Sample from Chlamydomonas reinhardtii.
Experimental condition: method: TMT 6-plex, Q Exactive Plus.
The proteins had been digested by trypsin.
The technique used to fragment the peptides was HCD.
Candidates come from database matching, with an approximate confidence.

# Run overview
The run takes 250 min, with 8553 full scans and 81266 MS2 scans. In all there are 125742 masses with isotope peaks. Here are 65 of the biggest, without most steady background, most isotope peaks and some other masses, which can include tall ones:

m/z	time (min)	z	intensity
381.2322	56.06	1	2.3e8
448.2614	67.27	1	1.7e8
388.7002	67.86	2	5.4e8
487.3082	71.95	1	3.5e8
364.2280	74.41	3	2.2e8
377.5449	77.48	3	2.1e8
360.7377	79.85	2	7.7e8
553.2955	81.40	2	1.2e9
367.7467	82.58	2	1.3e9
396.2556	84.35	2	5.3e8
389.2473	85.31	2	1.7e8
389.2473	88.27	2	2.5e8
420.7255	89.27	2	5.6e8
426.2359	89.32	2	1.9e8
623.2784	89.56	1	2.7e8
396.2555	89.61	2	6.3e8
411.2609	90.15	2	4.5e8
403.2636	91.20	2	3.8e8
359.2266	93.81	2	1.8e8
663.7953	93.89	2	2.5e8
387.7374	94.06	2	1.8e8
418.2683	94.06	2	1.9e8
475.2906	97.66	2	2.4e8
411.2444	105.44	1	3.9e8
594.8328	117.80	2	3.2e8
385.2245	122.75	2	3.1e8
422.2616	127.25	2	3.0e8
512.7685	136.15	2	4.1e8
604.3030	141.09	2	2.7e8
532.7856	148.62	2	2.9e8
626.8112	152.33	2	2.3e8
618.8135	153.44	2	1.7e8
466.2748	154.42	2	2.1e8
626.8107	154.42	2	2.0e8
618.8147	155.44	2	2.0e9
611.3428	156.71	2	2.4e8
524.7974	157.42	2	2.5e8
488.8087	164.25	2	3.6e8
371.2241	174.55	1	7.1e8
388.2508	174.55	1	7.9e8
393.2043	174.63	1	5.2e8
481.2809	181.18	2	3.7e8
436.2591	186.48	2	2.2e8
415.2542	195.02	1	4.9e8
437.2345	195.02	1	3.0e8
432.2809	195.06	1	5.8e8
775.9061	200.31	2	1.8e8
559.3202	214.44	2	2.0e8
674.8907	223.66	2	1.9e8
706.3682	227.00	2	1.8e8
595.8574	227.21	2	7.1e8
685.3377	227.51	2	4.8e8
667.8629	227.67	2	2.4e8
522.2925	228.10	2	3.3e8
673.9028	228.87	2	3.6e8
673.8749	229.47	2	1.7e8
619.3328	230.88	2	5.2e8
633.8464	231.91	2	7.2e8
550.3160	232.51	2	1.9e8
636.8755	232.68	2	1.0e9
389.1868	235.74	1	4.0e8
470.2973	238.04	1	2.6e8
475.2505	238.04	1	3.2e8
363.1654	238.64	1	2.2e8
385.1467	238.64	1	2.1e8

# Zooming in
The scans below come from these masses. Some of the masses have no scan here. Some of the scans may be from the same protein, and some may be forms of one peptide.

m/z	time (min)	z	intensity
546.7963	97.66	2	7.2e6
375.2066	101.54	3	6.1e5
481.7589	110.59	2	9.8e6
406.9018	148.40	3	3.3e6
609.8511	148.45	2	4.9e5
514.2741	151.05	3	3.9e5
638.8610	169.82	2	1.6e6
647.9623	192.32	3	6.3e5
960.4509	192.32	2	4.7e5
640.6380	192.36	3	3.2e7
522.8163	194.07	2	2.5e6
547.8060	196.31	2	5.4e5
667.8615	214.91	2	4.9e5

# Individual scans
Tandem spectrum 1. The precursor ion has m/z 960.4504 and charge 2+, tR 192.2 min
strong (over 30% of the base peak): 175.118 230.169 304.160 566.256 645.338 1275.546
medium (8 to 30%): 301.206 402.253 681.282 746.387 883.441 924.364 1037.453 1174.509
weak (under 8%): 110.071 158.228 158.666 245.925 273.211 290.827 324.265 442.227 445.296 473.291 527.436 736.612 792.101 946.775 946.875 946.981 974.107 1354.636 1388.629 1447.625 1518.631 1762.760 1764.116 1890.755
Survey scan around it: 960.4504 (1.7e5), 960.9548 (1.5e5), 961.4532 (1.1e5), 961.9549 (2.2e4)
Sequence: [TMT6plex]-ATAGDTHLGGEDFDER
Match probability: 99%
From: Heat shock 70 kDa protein (HSP70, P25840)
Identified fragments: 110.071 [H immonium], 175.118 [y(1)], 230.169 [cleaved tag], 273.211 [a(1)], 301.206 [b(1)], 304.160 [y(2)], 402.253 [b(2)], 445.296 [a(3)], 473.291 [b(3)], 566.256 [y(4)], 645.338 [b(5)], 681.282 [y(5)], 746.387 [b(6)], 883.441 [b(7)], 924.364 [y(8)], 1037.453 [y(9)], 1174.509 [y(10)], 1275.546 [y(11)], 1354.636 [b(12)], 1518.631 [y(14)]

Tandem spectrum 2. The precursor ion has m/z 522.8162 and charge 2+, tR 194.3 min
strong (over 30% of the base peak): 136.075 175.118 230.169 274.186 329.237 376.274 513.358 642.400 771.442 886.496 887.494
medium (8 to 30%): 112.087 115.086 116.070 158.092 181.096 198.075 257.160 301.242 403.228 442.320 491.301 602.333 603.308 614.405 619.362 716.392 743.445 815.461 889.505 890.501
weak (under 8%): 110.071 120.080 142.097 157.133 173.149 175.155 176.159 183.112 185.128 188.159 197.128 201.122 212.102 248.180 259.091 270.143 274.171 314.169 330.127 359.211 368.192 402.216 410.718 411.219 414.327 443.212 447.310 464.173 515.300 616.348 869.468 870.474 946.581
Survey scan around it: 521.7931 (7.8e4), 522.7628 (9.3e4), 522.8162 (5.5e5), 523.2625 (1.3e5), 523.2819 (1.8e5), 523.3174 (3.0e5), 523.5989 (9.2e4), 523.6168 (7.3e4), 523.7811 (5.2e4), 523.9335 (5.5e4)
Sequence: [TMT6plex]-VLAEEVR
Match probability: 99%
From: Molybdopterin biosynthesis protein CNX1 (CHLRE_10g451400v5, A0A2K3DB71)
Identified fragments: 112.087 [R-NH3 immonium], 157.133 [internal LA-CO], 158.092 [y(1)-NH3], 175.118 [y(1)], 185.128 [internal LA], 230.169 [cleaved tag], 257.160 [y(2)-NH3], 259.091 [internal EE], 274.186 [y(2)], 301.242 [a(1)], 314.169 [internal LAE], 329.237 [b(1)], 330.127 [internal AEE], 403.228 [y(3)], 414.327 [a(2)], 442.320 [b(2)], 443.212 [internal LAEE], 513.358 [b(3)], 603.308 [y(5)], 614.405 [a(4)], 642.400 [b(4)], 716.392 [y(6)], 743.445 [a(5)], 771.442 [b(5)]

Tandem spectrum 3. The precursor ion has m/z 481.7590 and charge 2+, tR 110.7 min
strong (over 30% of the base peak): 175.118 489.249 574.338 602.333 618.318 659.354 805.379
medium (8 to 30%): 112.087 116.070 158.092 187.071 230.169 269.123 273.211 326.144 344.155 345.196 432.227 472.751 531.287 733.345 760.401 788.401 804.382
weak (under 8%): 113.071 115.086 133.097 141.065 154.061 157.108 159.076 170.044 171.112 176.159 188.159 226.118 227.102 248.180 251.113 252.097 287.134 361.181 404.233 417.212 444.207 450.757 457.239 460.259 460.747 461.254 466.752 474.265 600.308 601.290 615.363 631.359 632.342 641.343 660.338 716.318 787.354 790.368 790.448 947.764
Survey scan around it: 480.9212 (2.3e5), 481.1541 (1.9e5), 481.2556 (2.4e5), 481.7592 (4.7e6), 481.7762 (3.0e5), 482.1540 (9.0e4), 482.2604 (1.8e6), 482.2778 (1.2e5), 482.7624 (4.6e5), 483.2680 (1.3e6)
Sequence: [TMT6plex]-DSGLGER
Match probability: 99%
From: Heat shock 70 kDa protein (HSP70, P25840)
Identified fragments: 112.087 [R-NH3 immonium], 157.108 [y(1)-H2O], 158.092 [y(1)-NH3], 159.076 [internal GE-CO], 171.112 [internal GL], 175.118 [y(1)], 187.071 [internal GE], 230.169 [cleaved tag], 287.134 [y(2)-NH3], 344.155 [y(3)-NH3], 345.196 [b(1)], 361.181 [y(3)], 404.233 [a(2)], 432.227 [b(2)], 457.239 [y(4)-NH3], 461.254 [a(3)], 472.751 [parent-H2O²⁺], 474.265 [y(4)], 489.249 [b(3)], 531.287 [y(5)], 574.338 [a(4)], 600.308 [y(6)-H2O], 601.290 [y(6)-NH3], 602.333 [b(4)], 618.318 [y(6)], 631.359 [a(5)], 641.343 [b(5)-H2O], 659.354 [b(5)], 760.401 [a(6)], 788.401 [b(6)]

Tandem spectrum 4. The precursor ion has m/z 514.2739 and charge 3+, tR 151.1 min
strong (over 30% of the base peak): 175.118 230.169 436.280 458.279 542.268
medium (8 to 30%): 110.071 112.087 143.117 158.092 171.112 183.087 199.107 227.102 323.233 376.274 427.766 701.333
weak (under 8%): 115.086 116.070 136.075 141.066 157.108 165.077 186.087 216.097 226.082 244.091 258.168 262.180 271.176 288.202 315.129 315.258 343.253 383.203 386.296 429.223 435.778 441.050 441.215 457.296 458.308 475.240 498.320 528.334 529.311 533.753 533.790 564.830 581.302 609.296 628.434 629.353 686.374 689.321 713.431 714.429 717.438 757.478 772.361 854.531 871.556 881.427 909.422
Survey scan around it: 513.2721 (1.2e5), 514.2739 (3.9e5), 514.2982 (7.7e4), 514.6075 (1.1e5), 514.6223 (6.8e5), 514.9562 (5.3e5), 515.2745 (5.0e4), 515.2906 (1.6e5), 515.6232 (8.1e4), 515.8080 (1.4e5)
Sequence: [TMT6plex]-LDPERPEYHR
Match probability: 80%
From: Molybdopterin biosynthesis protein CNX1 (CHLRE_10g451400v5, A0A2K3DB71), if the peptide is right
Identified fragments: 110.071 [H immonium], 112.087 [R-NH3 immonium], 136.075 [Y immonium], 157.108 [y(1)-H2O], 158.092 [y(1)-NH3], 175.118 [y(1)], 230.169 [cleaved tag], 315.258 [a(1)], 343.253 [b(1)], 383.203 [internal PER], 429.223 [y(6)²⁺], 458.279 [b(2)], 475.240 [y(3)], 533.753 [y(8)-NH3²⁺], 533.790 [b(7)²⁺], 542.268 [y(8)²⁺], 609.296 [internal PERPE], 701.333 [y(5)], 772.361 [internal PERPEY]

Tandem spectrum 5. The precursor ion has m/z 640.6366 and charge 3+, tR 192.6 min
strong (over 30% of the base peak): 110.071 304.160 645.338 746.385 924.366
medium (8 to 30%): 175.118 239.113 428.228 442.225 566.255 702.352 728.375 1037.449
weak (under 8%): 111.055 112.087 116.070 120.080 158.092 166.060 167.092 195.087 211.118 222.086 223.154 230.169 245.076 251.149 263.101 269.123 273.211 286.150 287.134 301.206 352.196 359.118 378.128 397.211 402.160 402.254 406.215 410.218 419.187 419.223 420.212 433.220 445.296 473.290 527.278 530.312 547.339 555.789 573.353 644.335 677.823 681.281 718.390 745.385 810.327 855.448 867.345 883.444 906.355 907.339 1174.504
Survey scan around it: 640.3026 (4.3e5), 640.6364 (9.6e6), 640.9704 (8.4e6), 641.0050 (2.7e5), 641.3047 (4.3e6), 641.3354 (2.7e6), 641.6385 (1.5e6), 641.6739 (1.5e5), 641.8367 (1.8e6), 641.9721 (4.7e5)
Same neutral mass as scan 1, at another charge and at about the same time. The peaks in common include that scan's b(7), y(1), y(2), y(4), y(5), y(8), y(9) and y(10).
Sequence: [TMT6plex]-ATAGDTHLGGEDFDER
Match probability: 99%
From: Heat shock 70 kDa protein (HSP70, P25840)
Identified fragments: 110.071 [H immonium], 112.087 [R-NH3 immonium], 120.080 [F immonium], 158.092 [y(1)-NH3], 175.118 [y(1)], 211.118 [internal TH-CO], 223.154 [internal HL-CO], 230.169 [cleaved tag], 239.113 [internal TH], 245.076 [internal ED], 251.149 [internal HL], 263.101 [internal DF], 273.211 [a(1)], 286.150 [y(2)-H2O], 287.134 [y(2)-NH3], 301.206 [b(1)], 304.160 [y(2)], 352.196 [internal THL], 359.118 [internal GGED], 378.128 [internal DFD], 402.160 [y(3)-NH3], 402.254 [b(2)], 419.187 [y(3)], 433.220 [b(7)-H2O²⁺], 442.225 [b(7)²⁺], 445.296 [a(3)], 473.290 [b(3)], 527.278 [b(9)²⁺], 530.312 [b(4)], 555.789 [b(10)²⁺], 566.255 [y(4)], 645.338 [b(5)], 677.823 [b(12)²⁺], 681.281 [y(5)], 718.390 [a(6)], 728.375 [b(6)-H2O], 746.385 [b(6)], 810.327 [y(6)], 855.448 [a(7)], 867.345 [y(7)], 883.444 [b(7)], 906.355 [y(8)-H2O], 907.339 [y(8)-NH3], 924.366 [y(8)], 1037.449 [y(9)], 1174.504 [y(10)]

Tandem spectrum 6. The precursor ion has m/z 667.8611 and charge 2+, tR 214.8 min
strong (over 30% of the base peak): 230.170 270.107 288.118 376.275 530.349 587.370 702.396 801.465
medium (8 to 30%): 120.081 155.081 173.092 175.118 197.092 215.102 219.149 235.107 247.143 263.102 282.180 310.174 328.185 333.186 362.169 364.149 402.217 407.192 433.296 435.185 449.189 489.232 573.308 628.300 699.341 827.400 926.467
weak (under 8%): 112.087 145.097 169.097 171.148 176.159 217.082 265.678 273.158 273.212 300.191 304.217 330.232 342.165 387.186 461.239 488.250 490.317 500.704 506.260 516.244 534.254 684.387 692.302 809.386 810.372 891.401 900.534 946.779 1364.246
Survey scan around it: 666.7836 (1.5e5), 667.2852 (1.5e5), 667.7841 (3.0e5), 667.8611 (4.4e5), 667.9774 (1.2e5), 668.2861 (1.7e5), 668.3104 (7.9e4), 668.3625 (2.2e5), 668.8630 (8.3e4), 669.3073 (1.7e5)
Sequence: ATDFVVDGPGK[TMT6plex]
Match probability: 99%
From: Isocitrate dehydrogenase [NADP] (CHLRE_04g214500v5, A0A2K3DTT8)
Identified fragments: 120.081 [F immonium], 145.097 [a(2)], 155.081 [b(2)-H2O], 173.092 [b(2)], 215.102 [internal VD], 217.082 [internal TD], 219.149 [internal FV-CO], 230.170 [cleaved tag], 235.107 [internal DF-CO], 247.143 [internal FV], 263.102 [internal DF], 270.107 [b(3)-H2O], 288.118 [b(3)], 362.169 [internal DFV], 364.149 [internal TDF], 376.275 [y(1)], 407.192 [a(4)], 433.296 [y(2)], 435.185 [b(4)], 461.239 [internal DFVV], 506.260 [a(5)], 516.244 [b(5)-H2O], 530.349 [y(3)], 534.254 [b(5)], 573.308 [y(9)-NH3²⁺], 587.370 [y(4)], 684.387 [y(5)-H2O], 702.396 [y(5)], 801.465 [y(6)], 900.534 [y(7)]

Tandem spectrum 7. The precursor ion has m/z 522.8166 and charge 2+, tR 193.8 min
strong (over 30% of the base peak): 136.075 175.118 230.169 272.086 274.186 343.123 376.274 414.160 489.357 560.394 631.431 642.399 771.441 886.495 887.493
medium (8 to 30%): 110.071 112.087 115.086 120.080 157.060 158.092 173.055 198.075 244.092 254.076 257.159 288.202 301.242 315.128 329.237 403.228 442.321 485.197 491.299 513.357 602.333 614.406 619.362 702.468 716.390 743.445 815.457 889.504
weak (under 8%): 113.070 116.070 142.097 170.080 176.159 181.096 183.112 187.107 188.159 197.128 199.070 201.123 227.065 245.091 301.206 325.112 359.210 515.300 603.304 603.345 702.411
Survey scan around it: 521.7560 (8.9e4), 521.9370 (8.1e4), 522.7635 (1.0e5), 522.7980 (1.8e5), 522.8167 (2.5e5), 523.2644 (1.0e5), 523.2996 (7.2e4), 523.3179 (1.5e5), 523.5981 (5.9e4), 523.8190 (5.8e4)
Same precursor as scan 2. Recurring here: scan 2's b(3), b(4), b(5), y(1), y(2), y(3), y(5) and y(6).
Sequence: [TMT6plex]-VLAEEVR
Match probability: 99%
From: Molybdopterin biosynthesis protein CNX1 (CHLRE_10g451400v5, A0A2K3DB71)
Identified fragments: 112.087 [R-NH3 immonium], 158.092 [y(1)-NH3], 175.118 [y(1)], 230.169 [cleaved tag], 257.159 [y(2)-NH3], 274.186 [y(2)], 301.242 [a(1)], 329.237 [b(1)], 403.228 [y(3)], 442.321 [b(2)], 513.357 [b(3)], 603.304 [y(5)], 614.406 [a(4)], 642.399 [b(4)], 716.390 [y(6)], 743.445 [a(5)], 771.441 [b(5)]

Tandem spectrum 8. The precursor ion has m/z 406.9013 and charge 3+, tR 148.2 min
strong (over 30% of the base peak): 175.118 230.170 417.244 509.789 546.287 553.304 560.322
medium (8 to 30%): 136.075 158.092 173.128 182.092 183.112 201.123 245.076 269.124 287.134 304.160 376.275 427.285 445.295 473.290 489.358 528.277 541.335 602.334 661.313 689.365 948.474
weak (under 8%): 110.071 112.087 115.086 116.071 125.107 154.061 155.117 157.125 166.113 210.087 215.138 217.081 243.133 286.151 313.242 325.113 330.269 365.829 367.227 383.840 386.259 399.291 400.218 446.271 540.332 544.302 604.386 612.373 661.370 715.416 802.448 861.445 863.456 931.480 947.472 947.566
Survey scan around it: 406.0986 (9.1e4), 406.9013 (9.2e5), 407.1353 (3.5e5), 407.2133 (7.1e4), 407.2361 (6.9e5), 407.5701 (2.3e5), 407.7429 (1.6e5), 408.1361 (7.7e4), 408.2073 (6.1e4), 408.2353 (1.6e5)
Sequence: LSK[TMT6plex]DEIER
Match probability: 99%
From: Heat shock 70 kDa protein (HSP70, P25840)
Identified fragments: 112.087 [R-NH3 immonium], 158.092 [y(1)-NH3], 173.128 [a(2)], 175.118 [y(1)], 183.112 [b(2)-H2O], 201.123 [b(2)], 215.138 [internal EI-CO], 217.081 [internal DE-CO], 230.170 [cleaved tag], 243.133 [internal EI], 245.076 [internal DE], 286.151 [y(2)-H2O], 287.134 [y(2)-NH3], 304.160 [y(2)], 400.218 [y(3)-NH3], 417.244 [y(3)], 427.285 [internal SK[TMT6plex]-H2O], 445.295 [internal SK[TMT6plex]], 473.290 [internal K[TMT6plex]D], 509.789 [y(6)²⁺], 528.277 [y(4)-H2O], 544.302 [y(7)-H2O²⁺], 546.287 [y(4)], 553.304 [y(7)²⁺], 560.322 [internal SK[TMT6plex]D], 602.334 [internal K[TMT6plex]DE], 661.313 [y(5)], 689.365 [internal SK[TMT6plex]DE], 715.416 [internal K[TMT6plex]DEI], 802.448 [b(5)]

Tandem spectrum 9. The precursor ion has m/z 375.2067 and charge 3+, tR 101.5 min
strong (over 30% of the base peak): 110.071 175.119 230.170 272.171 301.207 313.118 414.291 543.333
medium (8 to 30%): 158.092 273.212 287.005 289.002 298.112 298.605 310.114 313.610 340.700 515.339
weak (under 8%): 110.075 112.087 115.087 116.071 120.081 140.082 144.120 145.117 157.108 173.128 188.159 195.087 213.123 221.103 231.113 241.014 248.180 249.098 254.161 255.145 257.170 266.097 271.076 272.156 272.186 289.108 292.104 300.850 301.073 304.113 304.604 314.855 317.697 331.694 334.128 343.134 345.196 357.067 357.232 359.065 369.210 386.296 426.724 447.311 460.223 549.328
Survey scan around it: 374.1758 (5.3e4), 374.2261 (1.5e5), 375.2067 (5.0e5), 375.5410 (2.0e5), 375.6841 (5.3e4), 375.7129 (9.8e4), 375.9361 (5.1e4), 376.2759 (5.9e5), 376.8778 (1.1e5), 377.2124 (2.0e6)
Sequence: [TMT6plex]-ALEHGDPR
Match probability: 99%
From: Elongation factor Tu, chloroplastic (CHLRE_13g564950v5, A0A2K3CZ67)
Identified fragments: 110.071 [H immonium], 112.087 [R-NH3 immonium], 157.108 [y(1)-H2O], 158.092 [y(1)-NH3], 175.119 [y(1)], 195.087 [internal HG], 230.170 [cleaved tag], 254.161 [y(2)-H2O], 255.145 [y(2)-NH3], 272.171 [y(2)], 273.212 [a(1)], 301.207 [b(1)], 310.114 [internal HGD], 331.694 [b(4)-H2O²⁺], 340.700 [b(4)²⁺], 369.210 [b(5)²⁺], 386.296 [a(2)], 414.291 [b(2)], 426.724 [b(6)²⁺], 515.339 [a(3)], 543.333 [b(3)]

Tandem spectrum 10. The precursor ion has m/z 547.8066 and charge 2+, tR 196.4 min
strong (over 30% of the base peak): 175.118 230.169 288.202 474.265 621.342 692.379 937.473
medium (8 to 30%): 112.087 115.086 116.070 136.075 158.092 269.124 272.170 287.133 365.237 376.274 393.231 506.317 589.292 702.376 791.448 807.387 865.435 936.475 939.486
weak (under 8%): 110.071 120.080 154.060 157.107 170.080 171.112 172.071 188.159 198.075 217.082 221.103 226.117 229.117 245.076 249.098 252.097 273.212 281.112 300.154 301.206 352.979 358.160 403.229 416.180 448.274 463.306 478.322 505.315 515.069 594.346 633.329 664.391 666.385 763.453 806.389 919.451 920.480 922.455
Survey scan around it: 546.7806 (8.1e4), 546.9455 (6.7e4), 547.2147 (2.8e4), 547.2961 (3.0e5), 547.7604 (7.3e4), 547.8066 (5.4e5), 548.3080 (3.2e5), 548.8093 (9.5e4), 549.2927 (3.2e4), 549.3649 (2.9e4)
Sequence: [TMT6plex]-YIDAVER
Match probability: 99%
From: Cyclic nucleotide-binding domain-containing protein (CHLRE_07g343400v5, A0A2K3DKS7)
Identified fragments: 112.087 [R-NH3 immonium], 136.075 [Y immonium], 157.107 [y(1)-H2O], 158.092 [y(1)-NH3], 171.112 [internal AV], 175.118 [y(1)], 229.117 [internal ID], 230.169 [cleaved tag], 287.133 [y(2)-NH3], 300.154 [internal IDA], 365.237 [a(1)], 393.231 [b(1)], 403.229 [y(3)], 474.265 [y(4)], 478.322 [a(2)], 506.317 [b(2)], 589.292 [y(5)], 621.342 [b(3)], 692.379 [b(4)], 702.376 [y(6)], 763.453 [a(5)], 791.448 [b(5)]

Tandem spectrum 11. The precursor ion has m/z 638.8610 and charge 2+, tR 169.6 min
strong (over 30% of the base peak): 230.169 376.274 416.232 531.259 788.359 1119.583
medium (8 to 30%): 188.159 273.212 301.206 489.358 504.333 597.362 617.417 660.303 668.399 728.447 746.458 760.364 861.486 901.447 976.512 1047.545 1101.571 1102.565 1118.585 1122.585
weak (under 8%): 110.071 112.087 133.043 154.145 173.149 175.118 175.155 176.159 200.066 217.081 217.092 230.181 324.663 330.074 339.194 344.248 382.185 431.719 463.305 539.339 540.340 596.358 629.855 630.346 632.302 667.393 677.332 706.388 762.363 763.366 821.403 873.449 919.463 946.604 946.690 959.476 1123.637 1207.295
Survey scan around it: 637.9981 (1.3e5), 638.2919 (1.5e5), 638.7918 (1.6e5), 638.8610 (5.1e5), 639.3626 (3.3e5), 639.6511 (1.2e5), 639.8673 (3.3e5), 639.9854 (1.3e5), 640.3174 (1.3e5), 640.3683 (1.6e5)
Sequence: [TMT6plex]-ADDEQLK[TMT6plex]
Match probability: 99%
From: Heat shock 70 kDa protein (HSP70, P25840)
Identified fragments: 230.169 [cleaved tag], 273.212 [a(1)], 301.206 [b(1)], 376.274 [y(1)], 416.232 [b(2)], 489.358 [y(2)], 531.259 [b(3)], 617.417 [y(3)], 629.855 [parent-H2O²⁺], 630.346 [parent-NH3²⁺], 632.302 [a(4)], 660.303 [b(4)], 728.447 [y(4)-H2O], 746.458 [y(4)], 760.364 [a(5)], 788.359 [b(5)], 861.486 [y(5)], 873.449 [a(6)], 901.447 [b(6)], 976.512 [y(6)]

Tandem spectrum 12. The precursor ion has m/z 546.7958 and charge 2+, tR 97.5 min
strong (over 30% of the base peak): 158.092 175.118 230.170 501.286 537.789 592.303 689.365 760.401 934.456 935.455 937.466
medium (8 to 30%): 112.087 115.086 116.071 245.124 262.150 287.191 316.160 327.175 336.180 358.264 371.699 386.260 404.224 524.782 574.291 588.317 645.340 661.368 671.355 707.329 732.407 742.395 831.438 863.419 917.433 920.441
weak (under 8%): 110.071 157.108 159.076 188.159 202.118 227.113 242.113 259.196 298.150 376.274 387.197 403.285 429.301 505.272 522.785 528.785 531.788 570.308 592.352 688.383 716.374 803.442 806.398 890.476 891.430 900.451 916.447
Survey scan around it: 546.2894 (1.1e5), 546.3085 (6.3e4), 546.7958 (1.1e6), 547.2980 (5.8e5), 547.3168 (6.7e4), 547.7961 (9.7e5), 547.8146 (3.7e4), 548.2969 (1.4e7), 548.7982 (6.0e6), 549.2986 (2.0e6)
Sequence: [TMT6plex]-GVDSTAASR
Match probability: 99%
From: hydroxyethylthiazole kinase (THI10p, A8HY76)
Identified fragments: 112.087 [R-NH3 immonium], 157.108 [y(1)-H2O], 158.092 [y(1)-NH3], 159.076 [internal AS], 175.118 [y(1)], 230.170 [cleaved tag], 245.124 [y(2)-NH3], 259.196 [a(1)], 262.150 [y(2)], 287.191 [b(1)], 316.160 [y(3)-NH3], 358.264 [a(2)], 386.260 [b(2)], 387.197 [y(4)-NH3], 404.224 [y(4)], 501.286 [b(3)], 505.272 [y(5)], 537.789 [parent-H2O²⁺], 570.308 [b(4)-H2O], 574.291 [y(6)-H2O], 588.317 [b(4)], 592.303 [y(6)], 661.368 [a(5)], 671.355 [b(5)-H2O], 689.365 [b(5)], 707.329 [y(7)], 732.407 [a(6)], 742.395 [b(6)-H2O], 760.401 [b(6)], 803.442 [a(7)], 806.398 [y(8)], 831.438 [b(7)], 900.451 [b(8)-H2O]

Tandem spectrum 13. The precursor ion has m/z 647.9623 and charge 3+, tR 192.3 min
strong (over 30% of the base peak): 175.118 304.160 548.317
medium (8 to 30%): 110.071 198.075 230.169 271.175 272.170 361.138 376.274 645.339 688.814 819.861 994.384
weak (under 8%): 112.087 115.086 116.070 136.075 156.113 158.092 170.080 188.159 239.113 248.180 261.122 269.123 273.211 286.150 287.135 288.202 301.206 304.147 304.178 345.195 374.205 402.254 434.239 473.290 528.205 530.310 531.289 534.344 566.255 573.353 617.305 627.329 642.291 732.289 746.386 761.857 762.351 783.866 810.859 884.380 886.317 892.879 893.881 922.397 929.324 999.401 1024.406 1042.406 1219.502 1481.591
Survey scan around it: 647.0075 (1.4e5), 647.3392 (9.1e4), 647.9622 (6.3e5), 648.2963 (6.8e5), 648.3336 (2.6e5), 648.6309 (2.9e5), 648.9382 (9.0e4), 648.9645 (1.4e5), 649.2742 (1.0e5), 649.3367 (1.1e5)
Relative to scan 5, this peptide measures about 21.98 Da heavier. The peaks in common include scan 5's b(2), b(3), b(4), b(5), b(6), y(1), y(2) and y(4). Shifted by that mass, divided by the ion's charge: scan 5's b(12)²⁺ to 688.814.
Sequence: [TMT6plex]-ATAGDTHLGGEDFDER + a sodium ion in place of a proton (+21.982 Da) (site open)
Match probability: 90%
From: Heat shock 70 kDa protein (HSP70, P25840)
Identified fragments: 110.071 [H immonium], 112.087 [R-NH3 immonium], 158.092 [y(1)-NH3], 175.118 [y(1)], 230.169 [cleaved tag], 239.113 [internal TH], 273.211 [a(1)], 286.150 [y(2)-H2O], 287.135 [y(2)-NH3], 301.206 [b(1)], 304.160 [y(2)], 402.254 [b(2)], 473.290 [b(3)], 530.310 [b(4)], 566.255 [y(4)], 627.329 [b(5)-H2O], 642.291 [parent-NH3³⁺], 645.339 [b(5)], 688.814 [b(12)²⁺], 746.386 [b(6)], 762.351 [b(13)²⁺], 810.859 [b(14)-H2O²⁺], 819.861 [b(14)²⁺], 884.380 [b(15)²⁺], 929.324 [y(8)-NH3], 1042.406 [y(9)-NH3]

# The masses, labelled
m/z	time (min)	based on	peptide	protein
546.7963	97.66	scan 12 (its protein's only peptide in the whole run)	[TMT6plex]-GVDSTAASR	THI10p (rests on one peptide)
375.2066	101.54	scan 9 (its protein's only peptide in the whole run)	[TMT6plex]-ALEHGDPR	Elongation factor Tu, chloroplastic (A0A2K3CZ67) (rests on one peptide)
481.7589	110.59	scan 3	[TMT6plex]-DSGLGER	HSP70
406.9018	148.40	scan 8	LSK[TMT6plex]DEIER	HSP70
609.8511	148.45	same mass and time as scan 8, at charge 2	LSK[TMT6plex]DEIER	HSP70
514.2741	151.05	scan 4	[TMT6plex]-LDPERPEYHR (uncertain)	Molybdopterin biosynthesis protein CNX1 (A0A2K3DB71), if the peptide is right
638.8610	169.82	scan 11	[TMT6plex]-ADDEQLK[TMT6plex]	HSP70
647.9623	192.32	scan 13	[TMT6plex]-ATAGDTHLGGEDFDER, carrying a sodium ion in place of a proton (+21.982 Da) at an undetermined site	HSP70
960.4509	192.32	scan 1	[TMT6plex]-ATAGDTHLGGEDFDER	HSP70
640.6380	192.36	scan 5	[TMT6plex]-ATAGDTHLGGEDFDER	HSP70
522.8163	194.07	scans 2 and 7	[TMT6plex]-VLAEEVR	Molybdopterin biosynthesis protein CNX1 (A0A2K3DB71)
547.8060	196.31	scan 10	[TMT6plex]-YIDAVER	Cyclic nucleotide-binding domain-containing protein (A0A2K3DKS7)
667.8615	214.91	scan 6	ATDFVVDGPGK[TMT6plex]	Isocitrate dehydrogenase [NADP] (A0A2K3DTT8)

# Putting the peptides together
- Scans 1, 3, 5, 8, 11 and 13: 4 peptides of Heat shock 70 kDa protein (HSP70, P25840). These scans cover residues 193-199, 227-242, 516-523 and 533-539 of its 650 residues.